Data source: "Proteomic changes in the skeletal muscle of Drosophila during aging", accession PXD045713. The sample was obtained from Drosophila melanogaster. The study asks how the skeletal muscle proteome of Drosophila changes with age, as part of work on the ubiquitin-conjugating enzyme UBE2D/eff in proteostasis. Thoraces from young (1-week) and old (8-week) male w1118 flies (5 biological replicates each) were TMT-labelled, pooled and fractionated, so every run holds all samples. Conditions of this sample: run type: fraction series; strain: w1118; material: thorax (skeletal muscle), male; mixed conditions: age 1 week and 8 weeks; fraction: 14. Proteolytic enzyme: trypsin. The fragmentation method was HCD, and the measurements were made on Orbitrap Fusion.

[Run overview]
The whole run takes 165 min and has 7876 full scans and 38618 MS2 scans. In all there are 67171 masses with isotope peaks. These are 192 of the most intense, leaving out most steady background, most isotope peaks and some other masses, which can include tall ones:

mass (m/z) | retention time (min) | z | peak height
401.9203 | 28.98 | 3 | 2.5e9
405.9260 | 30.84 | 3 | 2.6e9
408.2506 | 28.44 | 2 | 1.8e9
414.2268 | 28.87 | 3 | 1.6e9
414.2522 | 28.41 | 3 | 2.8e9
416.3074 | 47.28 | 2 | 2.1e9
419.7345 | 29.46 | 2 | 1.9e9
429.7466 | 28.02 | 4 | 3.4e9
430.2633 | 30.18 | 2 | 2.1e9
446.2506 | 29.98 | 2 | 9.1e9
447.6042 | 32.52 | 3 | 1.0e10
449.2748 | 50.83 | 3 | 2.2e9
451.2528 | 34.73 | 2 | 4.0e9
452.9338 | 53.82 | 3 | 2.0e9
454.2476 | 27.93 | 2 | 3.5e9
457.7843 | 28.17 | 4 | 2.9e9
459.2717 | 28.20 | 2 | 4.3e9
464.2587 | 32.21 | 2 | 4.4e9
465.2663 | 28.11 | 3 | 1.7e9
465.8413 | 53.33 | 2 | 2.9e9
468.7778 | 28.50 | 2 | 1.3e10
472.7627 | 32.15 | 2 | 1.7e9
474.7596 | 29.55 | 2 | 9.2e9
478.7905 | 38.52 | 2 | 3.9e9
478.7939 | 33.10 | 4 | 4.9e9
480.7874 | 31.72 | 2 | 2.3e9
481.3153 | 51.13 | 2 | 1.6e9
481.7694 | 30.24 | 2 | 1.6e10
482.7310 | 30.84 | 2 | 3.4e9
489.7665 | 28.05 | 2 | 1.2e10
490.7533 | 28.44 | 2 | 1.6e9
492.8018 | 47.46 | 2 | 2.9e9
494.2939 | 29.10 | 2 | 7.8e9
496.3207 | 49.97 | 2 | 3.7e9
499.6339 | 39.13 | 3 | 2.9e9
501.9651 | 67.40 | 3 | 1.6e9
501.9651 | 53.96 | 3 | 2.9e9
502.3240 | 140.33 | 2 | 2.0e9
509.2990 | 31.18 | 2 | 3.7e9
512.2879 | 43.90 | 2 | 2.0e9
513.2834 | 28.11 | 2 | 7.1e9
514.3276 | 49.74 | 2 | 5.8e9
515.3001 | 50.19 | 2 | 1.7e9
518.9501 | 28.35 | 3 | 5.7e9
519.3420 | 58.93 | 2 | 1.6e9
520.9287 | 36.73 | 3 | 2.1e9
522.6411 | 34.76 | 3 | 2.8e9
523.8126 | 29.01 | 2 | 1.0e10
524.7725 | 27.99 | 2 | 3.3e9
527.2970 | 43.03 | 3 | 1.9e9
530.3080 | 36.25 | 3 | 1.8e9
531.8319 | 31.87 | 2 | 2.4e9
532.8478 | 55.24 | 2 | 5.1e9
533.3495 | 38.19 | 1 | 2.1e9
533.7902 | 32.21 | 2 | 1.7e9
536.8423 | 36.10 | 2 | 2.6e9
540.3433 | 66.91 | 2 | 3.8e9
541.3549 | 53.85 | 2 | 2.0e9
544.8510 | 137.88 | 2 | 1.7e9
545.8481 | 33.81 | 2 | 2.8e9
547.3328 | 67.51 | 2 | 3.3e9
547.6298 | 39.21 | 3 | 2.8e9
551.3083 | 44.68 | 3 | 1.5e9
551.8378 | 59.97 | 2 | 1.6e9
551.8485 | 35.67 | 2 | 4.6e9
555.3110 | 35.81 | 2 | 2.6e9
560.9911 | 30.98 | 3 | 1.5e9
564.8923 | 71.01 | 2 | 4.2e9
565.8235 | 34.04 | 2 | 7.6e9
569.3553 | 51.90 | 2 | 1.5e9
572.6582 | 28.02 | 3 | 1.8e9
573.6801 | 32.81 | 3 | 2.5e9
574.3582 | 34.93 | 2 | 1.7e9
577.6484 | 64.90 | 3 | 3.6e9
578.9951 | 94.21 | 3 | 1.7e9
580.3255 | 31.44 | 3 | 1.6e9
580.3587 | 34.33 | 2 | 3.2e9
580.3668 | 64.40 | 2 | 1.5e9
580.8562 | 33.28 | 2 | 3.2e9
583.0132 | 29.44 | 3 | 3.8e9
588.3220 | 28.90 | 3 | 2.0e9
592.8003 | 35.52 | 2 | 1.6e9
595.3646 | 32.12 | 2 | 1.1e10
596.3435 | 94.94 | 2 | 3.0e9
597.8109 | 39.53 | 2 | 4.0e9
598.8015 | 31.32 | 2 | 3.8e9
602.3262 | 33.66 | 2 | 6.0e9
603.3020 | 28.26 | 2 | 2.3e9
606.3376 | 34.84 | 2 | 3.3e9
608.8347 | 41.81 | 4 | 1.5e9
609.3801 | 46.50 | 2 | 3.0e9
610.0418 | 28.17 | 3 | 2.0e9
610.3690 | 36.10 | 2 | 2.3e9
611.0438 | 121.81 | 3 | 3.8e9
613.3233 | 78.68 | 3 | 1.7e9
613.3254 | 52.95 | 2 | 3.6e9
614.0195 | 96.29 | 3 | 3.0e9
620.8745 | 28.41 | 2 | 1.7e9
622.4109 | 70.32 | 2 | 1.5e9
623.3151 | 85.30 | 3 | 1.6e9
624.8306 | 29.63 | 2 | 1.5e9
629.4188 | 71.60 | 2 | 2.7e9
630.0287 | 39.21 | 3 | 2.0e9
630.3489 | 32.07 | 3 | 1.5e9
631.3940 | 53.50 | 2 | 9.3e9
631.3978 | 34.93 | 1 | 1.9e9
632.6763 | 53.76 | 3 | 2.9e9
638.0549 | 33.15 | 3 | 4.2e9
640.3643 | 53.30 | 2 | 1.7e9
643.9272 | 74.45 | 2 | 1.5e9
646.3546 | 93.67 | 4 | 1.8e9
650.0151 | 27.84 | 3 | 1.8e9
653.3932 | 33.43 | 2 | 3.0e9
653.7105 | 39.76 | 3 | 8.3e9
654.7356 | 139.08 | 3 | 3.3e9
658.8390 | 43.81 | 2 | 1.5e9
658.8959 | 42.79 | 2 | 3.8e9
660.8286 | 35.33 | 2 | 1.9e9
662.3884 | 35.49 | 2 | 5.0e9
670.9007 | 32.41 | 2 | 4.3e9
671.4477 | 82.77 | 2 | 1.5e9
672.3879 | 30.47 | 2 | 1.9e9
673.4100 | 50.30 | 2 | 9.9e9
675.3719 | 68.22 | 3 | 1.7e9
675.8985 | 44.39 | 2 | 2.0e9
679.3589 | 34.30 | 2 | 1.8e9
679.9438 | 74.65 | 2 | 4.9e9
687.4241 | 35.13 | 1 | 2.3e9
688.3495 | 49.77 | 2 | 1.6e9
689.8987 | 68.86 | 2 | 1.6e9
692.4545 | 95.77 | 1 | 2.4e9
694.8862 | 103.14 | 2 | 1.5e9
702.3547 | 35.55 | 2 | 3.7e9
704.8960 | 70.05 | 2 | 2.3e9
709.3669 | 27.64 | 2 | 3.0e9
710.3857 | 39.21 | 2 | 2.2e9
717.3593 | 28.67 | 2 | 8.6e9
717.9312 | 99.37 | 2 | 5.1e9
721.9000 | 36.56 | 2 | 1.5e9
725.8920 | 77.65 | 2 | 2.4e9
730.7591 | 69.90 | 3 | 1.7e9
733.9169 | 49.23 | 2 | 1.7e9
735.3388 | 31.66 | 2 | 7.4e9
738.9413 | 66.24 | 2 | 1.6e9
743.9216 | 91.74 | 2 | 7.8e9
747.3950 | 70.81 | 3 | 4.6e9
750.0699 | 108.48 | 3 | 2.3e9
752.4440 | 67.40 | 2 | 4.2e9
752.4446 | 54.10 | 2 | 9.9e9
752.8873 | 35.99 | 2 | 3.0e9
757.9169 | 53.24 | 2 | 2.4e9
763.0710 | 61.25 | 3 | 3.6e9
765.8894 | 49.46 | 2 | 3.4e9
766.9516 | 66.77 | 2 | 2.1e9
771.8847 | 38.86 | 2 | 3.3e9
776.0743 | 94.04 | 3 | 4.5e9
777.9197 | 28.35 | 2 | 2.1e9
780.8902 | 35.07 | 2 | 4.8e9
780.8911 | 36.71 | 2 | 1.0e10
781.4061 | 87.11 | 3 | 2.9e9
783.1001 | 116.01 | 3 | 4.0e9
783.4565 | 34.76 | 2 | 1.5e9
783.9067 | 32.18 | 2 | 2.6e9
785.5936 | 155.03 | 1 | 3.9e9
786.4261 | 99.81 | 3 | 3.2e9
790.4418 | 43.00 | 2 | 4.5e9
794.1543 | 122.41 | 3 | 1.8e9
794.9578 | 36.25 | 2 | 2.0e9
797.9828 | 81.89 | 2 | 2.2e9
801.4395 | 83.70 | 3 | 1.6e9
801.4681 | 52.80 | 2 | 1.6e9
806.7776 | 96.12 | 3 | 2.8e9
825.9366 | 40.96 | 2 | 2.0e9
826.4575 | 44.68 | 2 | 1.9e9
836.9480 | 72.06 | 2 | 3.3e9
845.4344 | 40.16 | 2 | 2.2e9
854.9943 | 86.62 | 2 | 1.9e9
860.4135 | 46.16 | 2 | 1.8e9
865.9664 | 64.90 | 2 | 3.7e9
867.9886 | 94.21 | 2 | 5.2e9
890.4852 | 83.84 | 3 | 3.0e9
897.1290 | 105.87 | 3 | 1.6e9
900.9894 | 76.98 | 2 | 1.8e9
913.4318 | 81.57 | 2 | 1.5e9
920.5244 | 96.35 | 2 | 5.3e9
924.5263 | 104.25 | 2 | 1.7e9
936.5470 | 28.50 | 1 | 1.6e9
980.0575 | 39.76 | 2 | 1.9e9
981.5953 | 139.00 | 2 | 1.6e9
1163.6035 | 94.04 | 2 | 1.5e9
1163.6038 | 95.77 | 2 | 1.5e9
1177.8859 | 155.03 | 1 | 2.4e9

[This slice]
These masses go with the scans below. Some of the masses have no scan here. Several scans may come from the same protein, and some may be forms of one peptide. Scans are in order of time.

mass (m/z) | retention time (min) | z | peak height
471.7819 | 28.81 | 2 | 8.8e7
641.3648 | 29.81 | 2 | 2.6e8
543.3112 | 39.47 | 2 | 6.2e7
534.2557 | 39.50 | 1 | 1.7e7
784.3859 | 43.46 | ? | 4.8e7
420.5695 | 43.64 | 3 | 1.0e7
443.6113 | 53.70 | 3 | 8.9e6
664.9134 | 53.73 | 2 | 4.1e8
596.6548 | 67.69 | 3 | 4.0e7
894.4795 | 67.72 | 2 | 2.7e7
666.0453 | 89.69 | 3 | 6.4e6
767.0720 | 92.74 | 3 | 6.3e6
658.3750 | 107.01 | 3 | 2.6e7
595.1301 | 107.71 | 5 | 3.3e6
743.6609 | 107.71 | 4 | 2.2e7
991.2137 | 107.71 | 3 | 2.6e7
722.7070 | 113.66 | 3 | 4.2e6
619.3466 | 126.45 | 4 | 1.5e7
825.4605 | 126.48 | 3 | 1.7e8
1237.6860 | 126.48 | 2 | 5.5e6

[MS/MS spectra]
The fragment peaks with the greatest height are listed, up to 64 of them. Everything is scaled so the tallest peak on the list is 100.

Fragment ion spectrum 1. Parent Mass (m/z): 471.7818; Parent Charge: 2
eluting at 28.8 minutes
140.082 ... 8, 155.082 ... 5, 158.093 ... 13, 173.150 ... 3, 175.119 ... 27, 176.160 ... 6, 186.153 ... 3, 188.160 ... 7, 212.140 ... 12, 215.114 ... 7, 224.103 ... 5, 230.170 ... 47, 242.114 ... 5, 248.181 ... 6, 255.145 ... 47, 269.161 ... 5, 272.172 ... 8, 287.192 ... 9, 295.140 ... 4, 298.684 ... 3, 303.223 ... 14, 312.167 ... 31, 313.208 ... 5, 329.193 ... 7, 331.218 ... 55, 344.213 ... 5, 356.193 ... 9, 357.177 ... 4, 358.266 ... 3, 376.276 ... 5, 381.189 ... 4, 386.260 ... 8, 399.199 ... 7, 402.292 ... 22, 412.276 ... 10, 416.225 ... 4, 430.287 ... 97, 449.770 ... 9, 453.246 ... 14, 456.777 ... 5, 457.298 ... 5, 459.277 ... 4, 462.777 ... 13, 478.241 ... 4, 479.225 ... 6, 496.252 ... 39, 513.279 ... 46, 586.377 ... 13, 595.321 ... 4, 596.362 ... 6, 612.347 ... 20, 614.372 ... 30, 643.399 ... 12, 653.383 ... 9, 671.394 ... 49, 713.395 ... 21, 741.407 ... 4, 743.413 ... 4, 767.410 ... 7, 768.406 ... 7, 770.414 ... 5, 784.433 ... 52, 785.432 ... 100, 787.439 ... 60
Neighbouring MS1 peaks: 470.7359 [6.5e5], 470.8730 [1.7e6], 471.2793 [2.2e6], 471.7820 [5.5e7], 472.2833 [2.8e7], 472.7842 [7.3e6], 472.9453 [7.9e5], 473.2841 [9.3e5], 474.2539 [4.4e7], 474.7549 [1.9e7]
Annotated peaks: y1 175.12 | y2 272.17 | y3 329.19 | y4 416.23 | y5 513.28 | y6 612.35 | b1 331.22 | b2 430.29 | b4 614.37 | b5 671.39 | y1-NH3 158.09 | y2-NH3 255.15 | y3-NH3 312.17 | y4-NH3 399.20 | y5-NH3 496.25 | y6-NH3 595.32 | b2-H2O 412.28 | b4-H2O 596.36 | b5-H2O 653.38 | a1 303.22 | a2 402.29 | a4 586.38 | a5 643.40 | p-H2O²⁺ 462.78 | internal-GP 155.08 | internal-PSG-H2O 224.10 | internal-PSG 242.11 | cleaved tag 230.17
Sequence: [TMT6plex]-TVPSGPR
Match confidence: firm, 99%
Source protein: LD23155p (Rbpn-5, Q9W2M0)

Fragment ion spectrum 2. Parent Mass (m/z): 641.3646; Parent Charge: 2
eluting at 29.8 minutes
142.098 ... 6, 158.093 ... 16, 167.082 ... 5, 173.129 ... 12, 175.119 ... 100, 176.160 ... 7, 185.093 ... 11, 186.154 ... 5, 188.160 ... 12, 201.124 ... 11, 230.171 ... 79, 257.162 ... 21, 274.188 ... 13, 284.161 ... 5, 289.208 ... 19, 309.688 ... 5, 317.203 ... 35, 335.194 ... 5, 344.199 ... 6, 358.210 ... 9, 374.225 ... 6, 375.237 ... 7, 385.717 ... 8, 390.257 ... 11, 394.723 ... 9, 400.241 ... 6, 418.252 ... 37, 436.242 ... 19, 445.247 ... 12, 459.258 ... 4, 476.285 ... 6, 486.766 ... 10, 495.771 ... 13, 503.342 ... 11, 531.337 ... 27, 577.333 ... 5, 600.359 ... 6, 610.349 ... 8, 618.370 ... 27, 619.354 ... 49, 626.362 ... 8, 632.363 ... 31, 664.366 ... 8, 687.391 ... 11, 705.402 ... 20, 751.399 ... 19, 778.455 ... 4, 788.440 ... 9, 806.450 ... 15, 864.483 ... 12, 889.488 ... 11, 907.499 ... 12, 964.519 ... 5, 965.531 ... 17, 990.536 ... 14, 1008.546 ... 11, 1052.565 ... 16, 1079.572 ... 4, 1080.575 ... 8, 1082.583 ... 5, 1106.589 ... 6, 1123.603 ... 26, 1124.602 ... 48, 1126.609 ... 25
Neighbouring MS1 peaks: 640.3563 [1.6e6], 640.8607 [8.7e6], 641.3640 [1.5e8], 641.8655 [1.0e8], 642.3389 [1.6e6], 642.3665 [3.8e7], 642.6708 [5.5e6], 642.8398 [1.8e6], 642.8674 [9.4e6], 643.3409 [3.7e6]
Annotated peaks: y1 175.12 | y2 274.19 | y3 375.24 | y4 476.29 | y5 577.33 | y6 664.37 | y7 751.40 | y8 864.48 | y9 965.53 | b1 317.20 | b2 418.25 | b3 531.34 | b4 618.37 | b5 705.40 | b6 806.45 | b7 907.50 | b8 1008.55 | y1-NH3 158.09 | y2-NH3 257.16 | y3-NH3 358.21 | y4-NH3 459.26 | b2-H2O 400.24 | b4-H2O 600.36 | b5-H2O 687.39 | b6-H2O 788.44 | b7-H2O 889.49 | b8-H2O 990.54 | a1 289.21 | a2 390.26 | a3 503.34 | a6 778.46 | p-H2O²⁺ 632.36 | internal-IS-CO 173.13 | internal-IS 201.12 | cleaved tag 230.17
Sequence: [TMT6plex]-STISSTTTVR
Match confidence: firm, 99%
Source protein: 205 kDa microtubule-associated protein (Map205, P23226)

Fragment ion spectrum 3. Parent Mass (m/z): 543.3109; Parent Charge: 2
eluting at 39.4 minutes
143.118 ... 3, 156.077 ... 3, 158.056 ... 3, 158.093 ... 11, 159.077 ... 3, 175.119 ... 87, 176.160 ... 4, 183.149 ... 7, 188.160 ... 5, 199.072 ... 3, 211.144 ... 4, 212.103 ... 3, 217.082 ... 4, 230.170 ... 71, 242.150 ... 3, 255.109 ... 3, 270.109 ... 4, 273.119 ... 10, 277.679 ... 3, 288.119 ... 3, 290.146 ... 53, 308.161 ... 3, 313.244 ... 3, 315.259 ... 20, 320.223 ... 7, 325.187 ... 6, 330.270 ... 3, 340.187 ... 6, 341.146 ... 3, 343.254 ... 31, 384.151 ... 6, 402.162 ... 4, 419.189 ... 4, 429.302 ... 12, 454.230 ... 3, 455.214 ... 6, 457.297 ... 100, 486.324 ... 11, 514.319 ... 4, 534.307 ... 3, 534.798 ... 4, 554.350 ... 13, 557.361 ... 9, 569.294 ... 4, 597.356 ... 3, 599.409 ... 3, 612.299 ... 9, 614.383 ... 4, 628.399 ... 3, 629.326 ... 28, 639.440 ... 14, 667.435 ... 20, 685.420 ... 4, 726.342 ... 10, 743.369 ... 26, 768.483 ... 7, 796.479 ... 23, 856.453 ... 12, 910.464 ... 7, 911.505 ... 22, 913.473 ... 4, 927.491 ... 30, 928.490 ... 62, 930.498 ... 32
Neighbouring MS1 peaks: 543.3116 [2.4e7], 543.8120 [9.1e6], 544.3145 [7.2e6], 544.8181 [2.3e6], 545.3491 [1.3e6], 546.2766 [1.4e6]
Annotated peaks: y1 175.12 | y2 290.15 | y3 419.19 | y5 629.33 | y6 743.37 | b1 343.25 | b2 457.30 | b3 554.35 | b4 667.44 | b5 796.48 | b6 911.51 | y1-NH3 158.09 | y2-NH3 273.12 | y3-NH3 402.16 | y5-NH3 612.30 | y6-NH3 726.34 | a1 315.26 | a2 429.30 | a4 639.44 | a5 768.48 | p-H2O²⁺ 534.31 | p-NH3²⁺ 534.80 | internal-PI-CO 183.15 | internal-PI 211.14 | internal-NP 212.10 | internal-NPI 325.19 | internal-PIE 340.19 | internal-NPIE 454.23 | internal-PIED 455.21 | cleaved tag 230.17
Sequence: [TMT6plex]-LNPIEDR
Match confidence: firm, 99%
Source protein: RE50319p (RNaseX25, Q5U199)

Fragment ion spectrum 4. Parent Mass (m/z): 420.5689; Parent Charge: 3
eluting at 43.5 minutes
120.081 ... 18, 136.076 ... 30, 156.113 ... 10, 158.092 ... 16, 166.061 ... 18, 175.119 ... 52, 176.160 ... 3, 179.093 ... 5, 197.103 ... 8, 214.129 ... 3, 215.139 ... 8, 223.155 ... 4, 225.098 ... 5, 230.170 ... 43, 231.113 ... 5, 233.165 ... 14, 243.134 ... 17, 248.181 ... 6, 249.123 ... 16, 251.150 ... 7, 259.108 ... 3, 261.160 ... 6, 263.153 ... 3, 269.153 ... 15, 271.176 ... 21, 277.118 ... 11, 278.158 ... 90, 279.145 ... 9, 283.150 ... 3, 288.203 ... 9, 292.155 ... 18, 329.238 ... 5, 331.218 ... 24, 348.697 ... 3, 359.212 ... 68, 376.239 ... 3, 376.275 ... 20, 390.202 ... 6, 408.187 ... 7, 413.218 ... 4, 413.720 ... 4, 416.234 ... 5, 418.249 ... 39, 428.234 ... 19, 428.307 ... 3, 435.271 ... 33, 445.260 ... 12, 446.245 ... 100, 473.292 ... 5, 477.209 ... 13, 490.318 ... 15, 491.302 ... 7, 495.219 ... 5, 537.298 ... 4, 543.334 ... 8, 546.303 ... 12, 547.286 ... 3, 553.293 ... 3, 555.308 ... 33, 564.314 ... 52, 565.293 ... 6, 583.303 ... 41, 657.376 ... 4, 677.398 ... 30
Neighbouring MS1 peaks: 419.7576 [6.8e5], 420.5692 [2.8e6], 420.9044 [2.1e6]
Annotated peaks: y1 175.12 | y2 288.20 | y3 435.27 | y4 564.31 | y5 677.40 | b1 359.21 | b2 446.25 | b3 583.30 | b3²⁺ 292.16 | b4²⁺ 348.70 | b5²⁺ 413.22 | y1-NH3 158.09 | y2-NH3 271.18 | y4-H2O 546.30 | y4-NH3 547.29 | b2-H2O 428.23 | b3-H2O 565.29 | b3-H2O²⁺ 283.15 | a1 331.22 | a2 418.25 | a3 555.31 | internal-SH-CO 197.10 | internal-LE-CO 215.14 | internal-HL-CO 223.16 | internal-SH 225.10 | internal-FL-CO 233.17 | internal-LE 243.13 | internal-EF-CO 249.12 | internal-HL 251.15 | internal-EF-H2O 259.11 | internal-FL 261.16 | internal-EF 277.12 | internal-LEF 390.20 | F immonium 120.08 | cleaved tag 230.17 | b5²⁺ 13C 413.72
Sequence: [TMT6plex]-ESHLEFLR
Match confidence: firm, 99%
Source protein: Mitochondrial 2-oxodicarboxylate carrier (Dmel\CG5254, Q9V3T2)

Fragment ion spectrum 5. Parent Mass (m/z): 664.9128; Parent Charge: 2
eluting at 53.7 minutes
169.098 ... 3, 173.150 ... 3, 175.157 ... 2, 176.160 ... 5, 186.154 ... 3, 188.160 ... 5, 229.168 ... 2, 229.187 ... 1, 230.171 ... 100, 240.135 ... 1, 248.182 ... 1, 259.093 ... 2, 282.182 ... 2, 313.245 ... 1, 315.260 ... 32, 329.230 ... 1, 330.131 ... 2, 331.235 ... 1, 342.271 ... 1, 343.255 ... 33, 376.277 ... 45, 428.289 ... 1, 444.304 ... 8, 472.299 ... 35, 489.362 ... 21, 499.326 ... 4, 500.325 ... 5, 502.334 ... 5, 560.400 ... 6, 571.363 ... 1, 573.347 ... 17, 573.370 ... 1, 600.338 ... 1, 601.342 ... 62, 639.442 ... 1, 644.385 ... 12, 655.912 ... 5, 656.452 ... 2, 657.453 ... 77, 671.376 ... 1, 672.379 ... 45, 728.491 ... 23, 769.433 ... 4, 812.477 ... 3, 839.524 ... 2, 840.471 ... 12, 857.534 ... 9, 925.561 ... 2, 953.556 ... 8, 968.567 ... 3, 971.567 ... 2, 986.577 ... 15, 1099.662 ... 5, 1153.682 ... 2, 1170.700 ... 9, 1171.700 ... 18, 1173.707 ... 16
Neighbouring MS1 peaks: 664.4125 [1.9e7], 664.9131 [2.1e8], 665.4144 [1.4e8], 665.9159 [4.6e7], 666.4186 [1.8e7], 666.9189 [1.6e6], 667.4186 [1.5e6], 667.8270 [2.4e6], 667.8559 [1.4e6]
Annotated peaks: y1 376.28 | y2 489.36 | y3 560.40 | y4 657.45 | y4²⁺ 329.23 | y5 728.49 | y6 857.53 | y7 986.58 | b1 343.26 | b2 472.30 | b3 601.34 | b4 672.38 | b5 769.43 | b6 840.47 | b7 953.56 | y4-H2O 639.44 | y6-H2O 839.52 | y7-H2O 968.57 | a1 315.26 | a2 444.30 | a3 573.35 | a4 644.39 | a6 812.48 | a7 925.56 | p-H2O²⁺ 655.91 | internal-AP 169.10 | internal-APA 240.14 | internal-EE 259.09 | internal-PAL 282.18 | internal-EEA 330.13 | cleaved tag 230.17
Sequence: [TMT6plex]-IEEAPALK[TMT6plex]
Match confidence: firm, 99%
Source protein: Serine/threonine-protein phosphatase 2B catalytic subunit 2 (Pp2B-14D, Q27889)

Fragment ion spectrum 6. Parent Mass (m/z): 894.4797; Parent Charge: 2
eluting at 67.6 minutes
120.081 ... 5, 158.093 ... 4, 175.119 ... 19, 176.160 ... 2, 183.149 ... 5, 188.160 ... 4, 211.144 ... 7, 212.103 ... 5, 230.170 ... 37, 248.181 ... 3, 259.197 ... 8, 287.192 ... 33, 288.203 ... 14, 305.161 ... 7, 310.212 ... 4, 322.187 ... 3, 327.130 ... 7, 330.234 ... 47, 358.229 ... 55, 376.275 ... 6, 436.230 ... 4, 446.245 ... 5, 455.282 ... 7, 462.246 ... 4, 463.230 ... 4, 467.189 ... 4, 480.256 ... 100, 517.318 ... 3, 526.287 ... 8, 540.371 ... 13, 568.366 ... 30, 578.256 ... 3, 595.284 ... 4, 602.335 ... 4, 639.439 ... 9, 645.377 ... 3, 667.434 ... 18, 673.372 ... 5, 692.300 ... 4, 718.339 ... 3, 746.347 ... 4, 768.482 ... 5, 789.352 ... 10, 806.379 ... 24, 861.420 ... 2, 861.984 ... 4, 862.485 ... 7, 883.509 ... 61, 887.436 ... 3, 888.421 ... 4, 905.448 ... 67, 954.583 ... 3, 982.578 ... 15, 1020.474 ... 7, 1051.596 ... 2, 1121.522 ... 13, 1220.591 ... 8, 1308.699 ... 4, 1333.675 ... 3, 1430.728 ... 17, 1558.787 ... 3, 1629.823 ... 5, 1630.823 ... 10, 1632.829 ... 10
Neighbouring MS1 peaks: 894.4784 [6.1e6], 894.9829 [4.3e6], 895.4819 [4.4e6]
Annotated peaks: y1 175.12 | y2 322.19 | y4 480.26 | y5 595.28 | y7 806.38 | y8 905.45 | y9 1020.47 | y10 1121.52 | y11 1220.59 | y12 1333.68 | y13 1430.73 | b1 287.19 | b2 358.23 | b3 455.28 | b4 568.37 | b5 667.43 | b6 768.48 | b7 883.51 | b8 982.58 | b11 1308.70 | y1-NH3 158.09 | y2-NH3 305.16 | y4-H2O 462.25 | y4-NH3 463.23 | y5-NH3 578.26 | y6-NH3 692.30 | y7-NH3 789.35 | y8-H2O 887.44 | y8-NH3 888.42 | a1 259.20 | a2 330.23 | a4 540.37 | a5 639.44 | a8 954.58 | internal-PL-CO 183.15 | internal-PL 211.14 | internal-PN 212.10 | internal-PLV 310.21 | internal-PND 327.13 | internal-PLVTD 526.29 | F immonium 120.08 | cleaved tag 230.17
Sequence: [TMT6plex]-GAPLVTDVPNDGTFR
Match confidence: firm, 99%
Source protein: SD04017p (Dmel\CG1902, Q7K1M4)

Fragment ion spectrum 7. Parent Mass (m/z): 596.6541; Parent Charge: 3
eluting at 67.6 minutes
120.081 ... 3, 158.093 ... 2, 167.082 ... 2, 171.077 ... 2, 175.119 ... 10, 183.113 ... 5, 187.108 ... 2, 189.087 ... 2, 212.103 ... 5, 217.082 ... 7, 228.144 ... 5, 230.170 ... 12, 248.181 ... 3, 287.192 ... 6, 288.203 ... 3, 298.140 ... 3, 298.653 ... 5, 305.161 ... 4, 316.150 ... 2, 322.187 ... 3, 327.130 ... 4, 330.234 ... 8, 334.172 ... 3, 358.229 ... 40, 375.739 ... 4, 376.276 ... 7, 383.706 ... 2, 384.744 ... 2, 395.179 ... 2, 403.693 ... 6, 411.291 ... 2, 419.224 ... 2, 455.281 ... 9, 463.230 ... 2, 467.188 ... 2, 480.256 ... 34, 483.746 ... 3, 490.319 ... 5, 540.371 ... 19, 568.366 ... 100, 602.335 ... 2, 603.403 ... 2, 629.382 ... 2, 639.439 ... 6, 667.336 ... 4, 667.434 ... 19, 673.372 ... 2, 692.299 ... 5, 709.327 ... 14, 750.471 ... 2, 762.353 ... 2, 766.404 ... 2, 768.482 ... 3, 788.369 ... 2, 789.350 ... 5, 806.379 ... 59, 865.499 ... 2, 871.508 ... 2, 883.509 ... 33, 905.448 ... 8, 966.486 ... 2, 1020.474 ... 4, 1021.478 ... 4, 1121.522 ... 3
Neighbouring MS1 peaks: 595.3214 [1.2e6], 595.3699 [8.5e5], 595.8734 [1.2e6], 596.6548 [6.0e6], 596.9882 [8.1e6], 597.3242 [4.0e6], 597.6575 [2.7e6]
The same neutral mass as scan 6, in a different charge state and at about the same time. The peaks in common include scan 6's b7, y1, y2, y4, y7, y8, y9 and y10.
Annotated peaks: y1 175.12 | y2 322.19 | y4 480.26 | y6 709.33 | y7 806.38 | y7²⁺ 403.69 | y8 905.45 | y9 1020.47 | y10 1121.52 | y12²⁺ 667.34 | b1 287.19 | b2 358.23 | b3 455.28 | b4 568.37 | b5 667.43 | b6 768.48 | b7 883.51 | y1-NH3 158.09 | y2-NH3 305.16 | y4-NH3 463.23 | y6-NH3 692.30 | y7-H2O 788.37 | y7-NH3 789.35 | y7-NH3²⁺ 395.18 | b6-H2O 750.47 | b7-H2O 865.50 | a2 330.23 | a4 540.37 | a5 639.44 | internal-TD-CO 189.09 | internal-PN 212.10 | internal-TD 217.08 | internal-VTD-H2O 298.14 | internal-VTD 316.15 | internal-PND 327.13 | F immonium 120.08 | cleaved tag 230.17 | y9 13C 1021.48
Sequence: [TMT6plex]-GAPLVTDVPNDGTFR
Match confidence: firm, 99%
Source protein: SD04017p (Dmel\CG1902, Q7K1M4)

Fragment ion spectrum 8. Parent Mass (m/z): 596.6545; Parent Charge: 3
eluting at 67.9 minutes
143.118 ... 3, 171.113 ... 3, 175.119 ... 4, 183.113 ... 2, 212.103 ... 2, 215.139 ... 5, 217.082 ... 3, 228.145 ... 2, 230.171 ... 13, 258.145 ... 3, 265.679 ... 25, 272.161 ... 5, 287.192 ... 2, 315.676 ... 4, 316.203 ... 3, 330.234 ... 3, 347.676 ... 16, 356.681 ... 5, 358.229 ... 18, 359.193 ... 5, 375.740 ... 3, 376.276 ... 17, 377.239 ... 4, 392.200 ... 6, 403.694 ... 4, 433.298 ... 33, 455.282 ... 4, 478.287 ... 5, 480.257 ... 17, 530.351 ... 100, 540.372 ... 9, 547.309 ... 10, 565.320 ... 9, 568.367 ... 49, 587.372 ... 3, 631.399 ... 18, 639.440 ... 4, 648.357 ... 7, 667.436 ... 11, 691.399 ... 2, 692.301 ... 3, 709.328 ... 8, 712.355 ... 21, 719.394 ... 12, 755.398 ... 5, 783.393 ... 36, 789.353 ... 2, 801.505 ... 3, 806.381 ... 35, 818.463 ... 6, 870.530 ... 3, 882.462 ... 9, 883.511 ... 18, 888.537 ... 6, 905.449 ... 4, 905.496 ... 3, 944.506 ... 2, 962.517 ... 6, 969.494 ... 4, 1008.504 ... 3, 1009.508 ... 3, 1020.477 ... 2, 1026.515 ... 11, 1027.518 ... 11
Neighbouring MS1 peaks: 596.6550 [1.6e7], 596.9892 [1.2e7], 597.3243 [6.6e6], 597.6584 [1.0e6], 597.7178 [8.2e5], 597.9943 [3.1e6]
Same precursor as scan 7 and at about the same time. Shared peaks include scan 7's b7, y1, y4, y6, y7, y7²⁺, y8 and y9.
Annotated peaks: y1 175.12 | y4 480.26 | y6 709.33 | y7 806.38 | y7²⁺ 403.69 | y8 905.45 | y9 1020.48 | b1 287.19 | b2 358.23 | b3 455.28 | b4 568.37 | b5 667.44 | b7 883.51 | y6-NH3 692.30 | y7-NH3 789.35 | a2 330.23 | a4 540.37 | a5 639.44 | cleaved tag 230.17
Sequence: [TMT6plex]-GAPLVTDVPNDGTFR
Match confidence: firm, 99%
Source protein: SD04017p (Dmel\CG1902, Q7K1M4)

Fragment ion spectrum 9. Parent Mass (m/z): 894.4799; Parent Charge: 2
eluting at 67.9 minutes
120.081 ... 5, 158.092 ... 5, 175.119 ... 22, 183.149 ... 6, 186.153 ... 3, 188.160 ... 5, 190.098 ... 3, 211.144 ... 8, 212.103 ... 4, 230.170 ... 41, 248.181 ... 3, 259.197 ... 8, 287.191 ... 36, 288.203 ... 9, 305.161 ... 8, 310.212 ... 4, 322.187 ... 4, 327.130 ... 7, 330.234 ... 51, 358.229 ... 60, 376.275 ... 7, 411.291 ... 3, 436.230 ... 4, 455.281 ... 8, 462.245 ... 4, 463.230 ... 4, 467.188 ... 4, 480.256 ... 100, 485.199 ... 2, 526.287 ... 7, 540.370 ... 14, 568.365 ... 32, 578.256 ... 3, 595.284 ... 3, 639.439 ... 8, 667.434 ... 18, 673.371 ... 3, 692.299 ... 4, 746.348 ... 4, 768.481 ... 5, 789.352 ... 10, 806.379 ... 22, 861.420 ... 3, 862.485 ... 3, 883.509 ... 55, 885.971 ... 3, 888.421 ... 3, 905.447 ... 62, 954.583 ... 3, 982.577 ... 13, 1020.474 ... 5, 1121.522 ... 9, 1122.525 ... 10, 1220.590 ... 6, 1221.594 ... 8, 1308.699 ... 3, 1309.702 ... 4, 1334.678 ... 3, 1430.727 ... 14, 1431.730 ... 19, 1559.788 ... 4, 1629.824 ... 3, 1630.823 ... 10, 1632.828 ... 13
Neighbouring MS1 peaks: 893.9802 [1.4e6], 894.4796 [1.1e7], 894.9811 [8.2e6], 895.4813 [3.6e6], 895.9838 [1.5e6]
Same precursor as scan 6 and at about the same time. Recurring here: that scan's y4, y5, y7, y8, y9, y10, y11 and y13.
Annotated peaks: y1 175.12 | y2 322.19 | y4 480.26 | y5 595.28 | y7 806.38 | y8 905.45 | y9 1020.47 | y10 1121.52 | y11 1220.59 | y13 1430.73 | b1 287.19 | b2 358.23 | b3 455.28 | b4 568.37 | b5 667.43 | b6 768.48 | b7 883.51 | b8 982.58 | b11 1308.70 | y1-NH3 158.09 | y2-NH3 305.16 | y4-H2O 462.25 | y4-NH3 463.23 | y5-NH3 578.26 | y6-NH3 692.30 | y7-NH3 789.35 | y8-NH3 888.42 | a1 259.20 | a2 330.23 | a4 540.37 | a5 639.44 | a8 954.58 | p-NH3²⁺ 885.97 | internal-PL-CO 183.15 | internal-PL 211.14 | internal-PN 212.10 | internal-PLV 310.21 | internal-PND 327.13 | internal-PNDGT 485.20 | internal-PLVTD 526.29 | F immonium 120.08 | cleaved tag 230.17 | y10 13C 1122.53 | y11 13C 1221.59 | b11 13C 1309.70 | y13 13C 1431.73
Sequence: [TMT6plex]-GAPLVTDVPNDGTFR
Match confidence: firm, 99%
Source protein: SD04017p (Dmel\CG1902, Q7K1M4)

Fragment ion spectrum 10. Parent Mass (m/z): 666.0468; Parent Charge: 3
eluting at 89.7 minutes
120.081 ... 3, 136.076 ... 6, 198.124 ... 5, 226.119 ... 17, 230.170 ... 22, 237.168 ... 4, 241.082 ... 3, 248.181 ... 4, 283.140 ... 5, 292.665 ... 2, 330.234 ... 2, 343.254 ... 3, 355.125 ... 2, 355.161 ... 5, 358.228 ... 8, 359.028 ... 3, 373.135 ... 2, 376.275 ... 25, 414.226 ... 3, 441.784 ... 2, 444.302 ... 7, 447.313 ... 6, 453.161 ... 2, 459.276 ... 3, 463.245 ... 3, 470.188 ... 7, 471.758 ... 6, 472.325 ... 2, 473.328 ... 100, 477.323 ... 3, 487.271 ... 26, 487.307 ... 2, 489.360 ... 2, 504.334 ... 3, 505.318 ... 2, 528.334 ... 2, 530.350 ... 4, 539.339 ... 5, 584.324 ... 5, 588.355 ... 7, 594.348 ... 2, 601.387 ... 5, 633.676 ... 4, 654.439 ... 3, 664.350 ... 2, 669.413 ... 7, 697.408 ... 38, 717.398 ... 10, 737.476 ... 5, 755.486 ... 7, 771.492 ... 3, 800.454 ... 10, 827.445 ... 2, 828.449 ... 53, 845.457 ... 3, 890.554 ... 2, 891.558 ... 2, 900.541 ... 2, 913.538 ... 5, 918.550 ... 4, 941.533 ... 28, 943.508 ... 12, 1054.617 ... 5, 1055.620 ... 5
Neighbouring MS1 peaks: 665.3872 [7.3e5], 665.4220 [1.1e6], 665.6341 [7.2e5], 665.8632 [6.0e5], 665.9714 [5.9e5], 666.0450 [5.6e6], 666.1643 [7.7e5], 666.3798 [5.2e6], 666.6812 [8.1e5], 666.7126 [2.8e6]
Annotated peaks: y1 376.28 | y2 473.33 | y2²⁺ 237.17 | y3 588.36 | y4 717.40 | y5 845.46 | y6²⁺ 471.76 | b1 358.23 | b2 487.27 | b3 584.32 | b4 697.41 | b5 828.45 | b6 941.53 | b7 1054.62 | y5-H2O 827.45 | y5-H2O²⁺ 414.23 | y6-NH3²⁺ 463.25 | a1 330.23 | a2 459.28 | a4 669.41 | a5 800.45 | a6 913.54 | internal-PQ-CO 198.12 | internal-PQ 226.12 | internal-QED-H2O 355.13 | internal-PQE 355.16 | internal-QED 373.14 | internal-PQED 470.19 | cleaved tag 230.17 | b7 13C 1055.62
Sequence: [TMT6plex]-QEPLMLIPQEDPK[TMT6plex]
Match confidence: firm, 99%
Source protein: Arylalkylamine N-acetyltransferase-like 2 (AANATL2, Q9VMG0)

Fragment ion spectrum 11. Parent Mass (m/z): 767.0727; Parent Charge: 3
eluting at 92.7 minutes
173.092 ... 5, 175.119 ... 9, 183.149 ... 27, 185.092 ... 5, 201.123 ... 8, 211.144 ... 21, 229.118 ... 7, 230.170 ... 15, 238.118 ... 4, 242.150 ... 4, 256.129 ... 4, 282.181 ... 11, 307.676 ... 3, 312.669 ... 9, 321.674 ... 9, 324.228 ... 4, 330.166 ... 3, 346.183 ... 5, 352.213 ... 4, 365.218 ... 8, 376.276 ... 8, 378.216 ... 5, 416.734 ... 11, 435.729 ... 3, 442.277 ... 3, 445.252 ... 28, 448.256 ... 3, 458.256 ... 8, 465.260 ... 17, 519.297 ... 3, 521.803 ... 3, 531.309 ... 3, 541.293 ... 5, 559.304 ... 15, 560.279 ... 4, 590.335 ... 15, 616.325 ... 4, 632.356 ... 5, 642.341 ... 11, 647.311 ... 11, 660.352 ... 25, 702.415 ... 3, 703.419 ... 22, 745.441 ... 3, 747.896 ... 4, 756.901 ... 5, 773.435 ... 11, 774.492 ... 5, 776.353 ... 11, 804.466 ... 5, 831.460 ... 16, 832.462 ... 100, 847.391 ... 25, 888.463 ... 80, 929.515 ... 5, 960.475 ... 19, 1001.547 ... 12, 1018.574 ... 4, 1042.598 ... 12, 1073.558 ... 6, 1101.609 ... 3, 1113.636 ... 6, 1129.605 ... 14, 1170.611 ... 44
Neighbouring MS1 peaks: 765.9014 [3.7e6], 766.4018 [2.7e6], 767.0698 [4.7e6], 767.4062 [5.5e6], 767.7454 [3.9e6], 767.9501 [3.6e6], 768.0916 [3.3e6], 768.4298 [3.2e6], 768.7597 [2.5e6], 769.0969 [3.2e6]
Annotated peaks: y1 175.12 | y3 346.18 | y4 445.25 | y5 560.28 | y6 647.31 | y7 776.35 | y8 847.39 | y9 960.48 | y10 1073.56 | y11 1170.61 | b3 458.26 | b4 559.30 | b5 660.35 | b6 773.44 | b7 888.46 | b8 1001.55 | b9 1129.61 | b4-H2O 541.29 | b5-H2O 642.34 | a4 531.31 | a5 632.36 | a6 745.44 | a9 1101.61 | internal-PL-CO 183.15 | internal-LD-CO 201.12 | internal-PL 211.14 | internal-LD 229.12 | internal-LQ 242.15 | internal-PLL 324.23 | internal-TLD 330.17 | cleaved tag 230.17
Sequence: [TMT6plex]-GGNTTLDLQPLLAESDVGNR
Match confidence: firm, 99%
Source protein: UDP-sugar transporter UST74c (frc, Q95YI5)

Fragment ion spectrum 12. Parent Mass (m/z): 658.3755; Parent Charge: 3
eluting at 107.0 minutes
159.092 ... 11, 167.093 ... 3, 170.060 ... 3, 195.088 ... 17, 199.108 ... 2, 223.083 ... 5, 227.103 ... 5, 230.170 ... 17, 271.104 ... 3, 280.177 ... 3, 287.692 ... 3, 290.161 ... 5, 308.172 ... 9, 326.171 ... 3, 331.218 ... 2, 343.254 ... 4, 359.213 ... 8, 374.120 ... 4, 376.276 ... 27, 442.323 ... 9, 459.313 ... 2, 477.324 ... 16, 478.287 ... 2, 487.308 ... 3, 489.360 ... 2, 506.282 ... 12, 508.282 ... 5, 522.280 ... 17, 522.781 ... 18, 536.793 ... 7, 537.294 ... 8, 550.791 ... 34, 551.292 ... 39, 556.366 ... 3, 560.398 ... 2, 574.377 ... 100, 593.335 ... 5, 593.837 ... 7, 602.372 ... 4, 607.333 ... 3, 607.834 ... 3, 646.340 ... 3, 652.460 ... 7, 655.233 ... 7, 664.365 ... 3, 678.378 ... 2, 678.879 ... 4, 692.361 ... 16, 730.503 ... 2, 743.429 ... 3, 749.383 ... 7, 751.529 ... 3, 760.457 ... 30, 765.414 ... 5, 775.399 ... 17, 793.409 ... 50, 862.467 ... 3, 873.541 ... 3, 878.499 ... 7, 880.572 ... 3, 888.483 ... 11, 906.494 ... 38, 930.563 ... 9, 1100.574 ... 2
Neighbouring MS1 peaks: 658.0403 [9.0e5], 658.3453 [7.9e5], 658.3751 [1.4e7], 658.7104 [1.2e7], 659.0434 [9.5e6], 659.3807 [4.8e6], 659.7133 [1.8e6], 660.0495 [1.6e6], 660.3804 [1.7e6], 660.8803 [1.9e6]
Annotated peaks: y1 376.28 | y2 477.32 | y3 574.38 | y3²⁺ 287.69 | y4 760.46 | y5 873.54 | y6 930.56 | b1 359.21 | b2 506.28 | b3 692.36 | b4 793.41 | b5 906.49 | b6²⁺ 522.28 | b7 1100.57 | b7²⁺ 550.79 | b8²⁺ 607.33 | y2-H2O 459.31 | y3-H2O 556.37 | y4-NH3 743.43 | b4-H2O 775.40 | b5-H2O 888.48 | a1 331.22 | a2 478.29 | a3 664.37 | a4 765.41 | a5 878.50 | internal-HG-CO 167.09 | internal-HG 195.09 | internal-PT 199.11 | internal-IHG 308.17 | W immonium 159.09 | cleaved tag 230.17 | b6²⁺ 13C 522.78 | b7²⁺ 13C 551.29 | b8²⁺ 13C 607.83
Sequence: [TMT6plex]-EFWTIHGIWPTK[TMT6plex]
Match confidence: firm, 99%
Source protein: RE50319p (RNaseX25, Q5U199)

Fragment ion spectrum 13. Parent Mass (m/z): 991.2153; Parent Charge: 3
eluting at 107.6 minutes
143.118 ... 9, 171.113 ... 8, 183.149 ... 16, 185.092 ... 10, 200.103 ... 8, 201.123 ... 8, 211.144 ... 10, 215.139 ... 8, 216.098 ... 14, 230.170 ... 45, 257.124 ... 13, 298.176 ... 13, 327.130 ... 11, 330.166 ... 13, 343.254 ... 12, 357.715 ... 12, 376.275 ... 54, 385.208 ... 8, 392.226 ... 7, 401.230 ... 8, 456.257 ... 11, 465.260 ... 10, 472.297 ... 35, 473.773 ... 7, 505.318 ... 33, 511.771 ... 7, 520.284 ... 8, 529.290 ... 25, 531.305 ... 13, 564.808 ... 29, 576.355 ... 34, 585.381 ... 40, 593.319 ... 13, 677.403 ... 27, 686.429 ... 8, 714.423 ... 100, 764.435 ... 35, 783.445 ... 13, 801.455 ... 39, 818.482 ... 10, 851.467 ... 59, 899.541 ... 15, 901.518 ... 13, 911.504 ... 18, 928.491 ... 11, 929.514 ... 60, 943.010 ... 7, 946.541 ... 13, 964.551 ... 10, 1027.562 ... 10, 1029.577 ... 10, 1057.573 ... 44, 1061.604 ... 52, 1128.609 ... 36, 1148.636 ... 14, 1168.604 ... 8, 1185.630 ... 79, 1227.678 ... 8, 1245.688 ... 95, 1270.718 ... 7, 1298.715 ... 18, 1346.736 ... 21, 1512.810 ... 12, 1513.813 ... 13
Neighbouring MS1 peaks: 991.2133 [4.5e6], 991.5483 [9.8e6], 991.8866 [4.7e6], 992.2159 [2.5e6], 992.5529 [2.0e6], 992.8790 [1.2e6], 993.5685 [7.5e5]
Annotated peaks: y1 376.28 | y2 505.32 | y3 576.36 | y4 677.40 | y5 764.44 | y6 851.47 | y7 964.55 | y8 1061.60 | y8²⁺ 531.31 | y9 1148.64 | y10 1245.69 | y11 1346.74 | b1 343.25 | b2 472.30 | b3 585.38 | b4 714.42 | b5 801.46 | b6 929.51 | b7 1057.57 | b8 1128.61 | b9 1185.63 | b10 1298.72 | b12 1512.81 | y7-H2O 946.54 | y7-H2O²⁺ 473.77 | y10-H2O 1227.68 | b5-H2O 783.45 | b6-H2O 911.50 | b9-NH3 1168.60 | a4 686.43 | a6 901.52 | a7 1029.58 | a10 1270.72 | internal-GI-CO 143.12 | internal-GI 171.11 | internal-PL-CO 183.15 | internal-PS 185.09 | internal-QA 200.10 | internal-LS 201.12 | internal-PL 211.14 | internal-IT 215.14 | internal-SQ 216.10 | internal-QQ 257.12 | internal-SPL 298.18 | internal-LES 330.17 | internal-GIVD 385.21 | cleaved tag 230.17 | b12 13C 1513.81
Sequence: [TMT6plex]-LELESQQAGIVDITPSPLSSTAEK[TMT6plex]
Match confidence: firm, 99%
Source protein: 205 kDa microtubule-associated protein (Map205, P23226)

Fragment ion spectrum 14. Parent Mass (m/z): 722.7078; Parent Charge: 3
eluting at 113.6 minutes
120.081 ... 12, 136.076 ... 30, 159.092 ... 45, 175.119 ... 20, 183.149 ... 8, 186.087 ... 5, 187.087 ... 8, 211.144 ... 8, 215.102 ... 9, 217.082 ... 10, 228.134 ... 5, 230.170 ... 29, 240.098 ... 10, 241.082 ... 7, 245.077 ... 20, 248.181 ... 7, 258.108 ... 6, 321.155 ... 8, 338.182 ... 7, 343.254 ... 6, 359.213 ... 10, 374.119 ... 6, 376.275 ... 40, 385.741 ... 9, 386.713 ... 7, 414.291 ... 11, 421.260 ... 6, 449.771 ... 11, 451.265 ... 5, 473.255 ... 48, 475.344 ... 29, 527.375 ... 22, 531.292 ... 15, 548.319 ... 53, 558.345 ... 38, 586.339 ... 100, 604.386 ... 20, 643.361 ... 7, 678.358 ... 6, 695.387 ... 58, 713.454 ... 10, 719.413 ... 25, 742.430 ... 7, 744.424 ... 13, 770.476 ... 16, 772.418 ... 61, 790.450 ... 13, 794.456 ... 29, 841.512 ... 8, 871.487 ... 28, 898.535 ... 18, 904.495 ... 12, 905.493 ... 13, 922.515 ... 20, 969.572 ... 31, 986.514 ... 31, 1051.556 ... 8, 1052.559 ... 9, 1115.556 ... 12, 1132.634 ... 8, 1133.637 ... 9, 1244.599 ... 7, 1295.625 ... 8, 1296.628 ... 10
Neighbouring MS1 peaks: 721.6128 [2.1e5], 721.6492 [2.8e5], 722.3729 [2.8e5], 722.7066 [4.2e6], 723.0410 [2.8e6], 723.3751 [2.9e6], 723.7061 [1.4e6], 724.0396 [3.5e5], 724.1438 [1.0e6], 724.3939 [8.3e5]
Annotated peaks: y1 175.12 | y2 338.18 | y3 451.27 | y4 548.32 | y5 695.39 | y6 794.46 | y7 922.52 | y8 1051.56 | y10 1295.63 | b1 359.21 | b2 473.26 | b3 586.34 | b4 772.42 | b5 871.49 | b6 986.51 | b7 1115.56 | b8 1244.60 | y2-NH3 321.16 | y4-NH3 531.29 | y5-NH3 678.36 | y7-NH3 905.49 | a3 558.35 | a4 744.42 | internal-PL-CO 183.15 | internal-PL 211.14 | internal-VD 215.10 | internal-DE-CO 217.08 | internal-NI 228.13 | internal-EQ-H2O 240.10 | internal-DE 245.08 | internal-EQ 258.11 | internal-DEE 374.12 | F immonium 120.08 | Y immonium 136.08 | W immonium 159.09 | cleaved tag 230.17 | y8 13C 1052.56 | y10 13C 1296.63
Sequence: [TMT6plex]-ENIWVDEEQVFPLYR
Match confidence: firm, 99%
Source protein: GH19970p (SLC5A11, Q9VLR8)

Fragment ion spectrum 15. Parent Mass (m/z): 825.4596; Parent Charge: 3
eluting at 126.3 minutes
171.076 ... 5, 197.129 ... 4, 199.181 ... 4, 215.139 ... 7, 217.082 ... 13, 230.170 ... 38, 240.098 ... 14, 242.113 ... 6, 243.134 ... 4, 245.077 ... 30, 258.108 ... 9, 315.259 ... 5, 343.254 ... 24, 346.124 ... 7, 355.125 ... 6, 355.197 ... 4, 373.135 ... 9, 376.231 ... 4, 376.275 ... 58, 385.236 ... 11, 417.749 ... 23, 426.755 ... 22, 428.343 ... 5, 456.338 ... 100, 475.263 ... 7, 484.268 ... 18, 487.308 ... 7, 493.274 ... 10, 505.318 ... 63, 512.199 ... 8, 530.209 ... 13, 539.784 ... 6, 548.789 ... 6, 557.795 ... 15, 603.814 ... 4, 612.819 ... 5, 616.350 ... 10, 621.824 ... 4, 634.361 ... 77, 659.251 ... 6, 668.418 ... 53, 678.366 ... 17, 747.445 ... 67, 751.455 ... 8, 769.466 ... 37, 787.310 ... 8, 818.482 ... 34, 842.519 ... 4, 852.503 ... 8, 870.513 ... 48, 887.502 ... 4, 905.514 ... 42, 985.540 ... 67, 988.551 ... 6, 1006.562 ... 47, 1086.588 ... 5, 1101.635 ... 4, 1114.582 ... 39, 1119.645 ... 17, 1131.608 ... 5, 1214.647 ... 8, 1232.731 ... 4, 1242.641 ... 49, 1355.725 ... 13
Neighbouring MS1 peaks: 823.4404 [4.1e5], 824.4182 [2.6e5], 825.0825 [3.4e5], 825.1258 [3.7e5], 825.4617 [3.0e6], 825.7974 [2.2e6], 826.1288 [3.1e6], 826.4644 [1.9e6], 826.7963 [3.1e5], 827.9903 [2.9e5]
Annotated peaks: y1 376.28 | y2 505.32 | y3 634.36 | y4 747.45 | y5 818.48 | y6 905.51 | y7 1006.56 | y8 1119.65 | y9 1232.73 | b1 343.25 | b2 456.34 | b4 668.42 | b5 769.47 | b6 870.51 | b7 985.54 | b8 1114.58 | b9 1242.64 | b10 1355.73 | y2-H2O 487.31 | y3-H2O 616.35 | y6-H2O 887.50 | y7-H2O 988.55 | y8-H2O 1101.64 | b5-H2O 751.46 | b6-H2O 852.50 | a1 315.26 | a2 428.34 | a6 842.52 | a8 1086.59 | a9 1214.65 | internal-LT-H2O 197.13 | internal-LT 215.14 | internal-DT 217.08 | internal-EQ-H2O 240.10 | internal-LE 243.13 | internal-DE 245.08 | internal-EQ 258.11 | internal-TDE 346.12 | internal-DEQ-H2O 355.13 | internal-DEQ 373.14 | internal-PDTTD 530.21 | internal-PDTTDE 659.25 | cleaved tag 230.17
Sequence: [TMT6plex]-LLPDTTDEQLLTSALEEK[TMT6plex]
Match confidence: firm, 99%
Source protein: 205 kDa microtubule-associated protein (Map205, P23226)

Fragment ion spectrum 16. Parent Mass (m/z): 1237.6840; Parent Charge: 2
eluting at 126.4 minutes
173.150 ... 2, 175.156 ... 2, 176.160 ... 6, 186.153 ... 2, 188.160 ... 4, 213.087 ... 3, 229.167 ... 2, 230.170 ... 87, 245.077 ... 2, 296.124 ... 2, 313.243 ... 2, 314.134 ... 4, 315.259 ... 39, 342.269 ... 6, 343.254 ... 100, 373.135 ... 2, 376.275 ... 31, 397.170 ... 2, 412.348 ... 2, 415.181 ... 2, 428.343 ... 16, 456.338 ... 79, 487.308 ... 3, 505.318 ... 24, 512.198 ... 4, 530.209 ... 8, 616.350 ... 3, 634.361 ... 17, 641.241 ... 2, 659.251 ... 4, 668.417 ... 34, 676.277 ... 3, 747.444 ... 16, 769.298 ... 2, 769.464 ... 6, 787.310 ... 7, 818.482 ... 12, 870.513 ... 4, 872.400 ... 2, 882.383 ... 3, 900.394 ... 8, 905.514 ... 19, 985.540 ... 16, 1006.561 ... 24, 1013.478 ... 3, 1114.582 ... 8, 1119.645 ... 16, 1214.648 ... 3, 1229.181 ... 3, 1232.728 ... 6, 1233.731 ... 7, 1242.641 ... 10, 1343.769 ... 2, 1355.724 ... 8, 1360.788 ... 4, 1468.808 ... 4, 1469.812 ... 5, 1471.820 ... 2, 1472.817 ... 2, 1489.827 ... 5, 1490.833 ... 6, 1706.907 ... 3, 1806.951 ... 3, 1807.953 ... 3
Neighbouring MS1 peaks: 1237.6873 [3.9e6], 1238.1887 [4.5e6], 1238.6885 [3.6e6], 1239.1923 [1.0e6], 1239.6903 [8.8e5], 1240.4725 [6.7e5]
Same neutral mass as scan 15, in a different charge state and at about the same time. The peaks in common include that scan's y2, y3, y4, y5, y6, y7, y8 and y9.
Annotated peaks: y1 376.28 | y2 505.32 | y3 634.36 | y4 747.44 | y5 818.48 | y6 905.51 | y7 1006.56 | y8 1119.65 | y9 1232.73 | y10 1360.79 | y11 1489.83 | y14 1806.95 | b1 343.25 | b2 456.34 | b4 668.42 | b5 769.46 | b6 870.51 | b7 985.54 | b8 1114.58 | b9 1242.64 | b10 1355.72 | b11 1468.81 | y2-H2O 487.31 | y3-H2O 616.35 | y10-NH3 1343.77 | y11-H2O 1471.82 | a1 315.26 | a2 428.34 | a9 1214.65 | p-NH3²⁺ 1229.18 | internal-PD 213.09 | internal-DE 245.08 | internal-PDT-H2O 296.12 | internal-PDT 314.13 | internal-DEQ 373.14 | internal-PDTT 415.18 | internal-PDTTD 530.21 | internal-PDTTDE 659.25 | cleaved tag 230.17 | y9 13C 1233.73 | b11 13C 1469.81 | y11-H2O 13C 1472.82 | y11 13C 1490.83 | y14 13C 1807.95
Sequence: [TMT6plex]-LLPDTTDEQLLTSALEEK[TMT6plex]
Match confidence: firm, 99%
Source protein: 205 kDa microtubule-associated protein (Map205, P23226)

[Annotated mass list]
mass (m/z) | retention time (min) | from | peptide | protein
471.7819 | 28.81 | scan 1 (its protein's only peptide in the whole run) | [TMT6plex]-TVPSGPR | Rbpn-5 (rests on one peptide)
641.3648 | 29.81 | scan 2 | [TMT6plex]-STISSTTTVR | Map205
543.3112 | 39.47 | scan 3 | [TMT6plex]-LNPIEDR | RNaseX25
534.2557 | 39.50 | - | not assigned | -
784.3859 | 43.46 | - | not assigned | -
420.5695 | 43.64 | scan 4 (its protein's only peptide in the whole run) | [TMT6plex]-ESHLEFLR | Mitochondrial 2-oxodicarboxylate carrier (Q9V3T2) (rests on one peptide)
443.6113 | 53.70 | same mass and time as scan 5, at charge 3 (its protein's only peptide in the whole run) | [TMT6plex]-IEEAPALK[TMT6plex] | Pp2B-14D (rests on one peptide)
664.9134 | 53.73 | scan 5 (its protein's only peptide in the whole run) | [TMT6plex]-IEEAPALK[TMT6plex] | Pp2B-14D (rests on one peptide)
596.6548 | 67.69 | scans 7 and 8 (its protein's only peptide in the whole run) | [TMT6plex]-GAPLVTDVPNDGTFR | SD04017p (Q7K1M4) (rests on one peptide)
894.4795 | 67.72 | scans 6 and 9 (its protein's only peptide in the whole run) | [TMT6plex]-GAPLVTDVPNDGTFR | SD04017p (Q7K1M4) (rests on one peptide)
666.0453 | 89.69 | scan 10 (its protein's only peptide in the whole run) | [TMT6plex]-QEPLMLIPQEDPK[TMT6plex] | AANATL2 (rests on one peptide)
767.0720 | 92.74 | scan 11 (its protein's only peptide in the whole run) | [TMT6plex]-GGNTTLDLQPLLAESDVGNR | frc (rests on one peptide)
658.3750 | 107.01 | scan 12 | [TMT6plex]-EFWTIHGIWPTK[TMT6plex] | RNaseX25
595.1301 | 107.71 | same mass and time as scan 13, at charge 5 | [TMT6plex]-LELESQQAGIVDITPSPLSSTAEK[TMT6plex] | Map205
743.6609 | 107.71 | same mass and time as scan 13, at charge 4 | [TMT6plex]-LELESQQAGIVDITPSPLSSTAEK[TMT6plex] | Map205
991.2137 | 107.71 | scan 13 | [TMT6plex]-LELESQQAGIVDITPSPLSSTAEK[TMT6plex] | Map205
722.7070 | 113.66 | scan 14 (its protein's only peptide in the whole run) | [TMT6plex]-ENIWVDEEQVFPLYR | SLC5A11 (rests on one peptide)
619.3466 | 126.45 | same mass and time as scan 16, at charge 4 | [TMT6plex]-LLPDTTDEQLLTSALEEK[TMT6plex] | Map205
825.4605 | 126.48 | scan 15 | [TMT6plex]-LLPDTTDEQLLTSALEEK[TMT6plex] | Map205
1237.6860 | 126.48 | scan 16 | [TMT6plex]-LLPDTTDEQLLTSALEEK[TMT6plex] | Map205

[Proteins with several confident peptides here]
- Scans 2, 13, 15 and 16: 3 peptides of 205 kDa microtubule-associated protein (Map205, P23226). These scans cover residues 501-524, 716-733 and 991-1000 of its 1185 residues.
- Scans 3 and 12: 2 peptides of RE50319p (RNaseX25, Q5U199). These scans cover residues 134-145 and 165-171 of its 350 residues.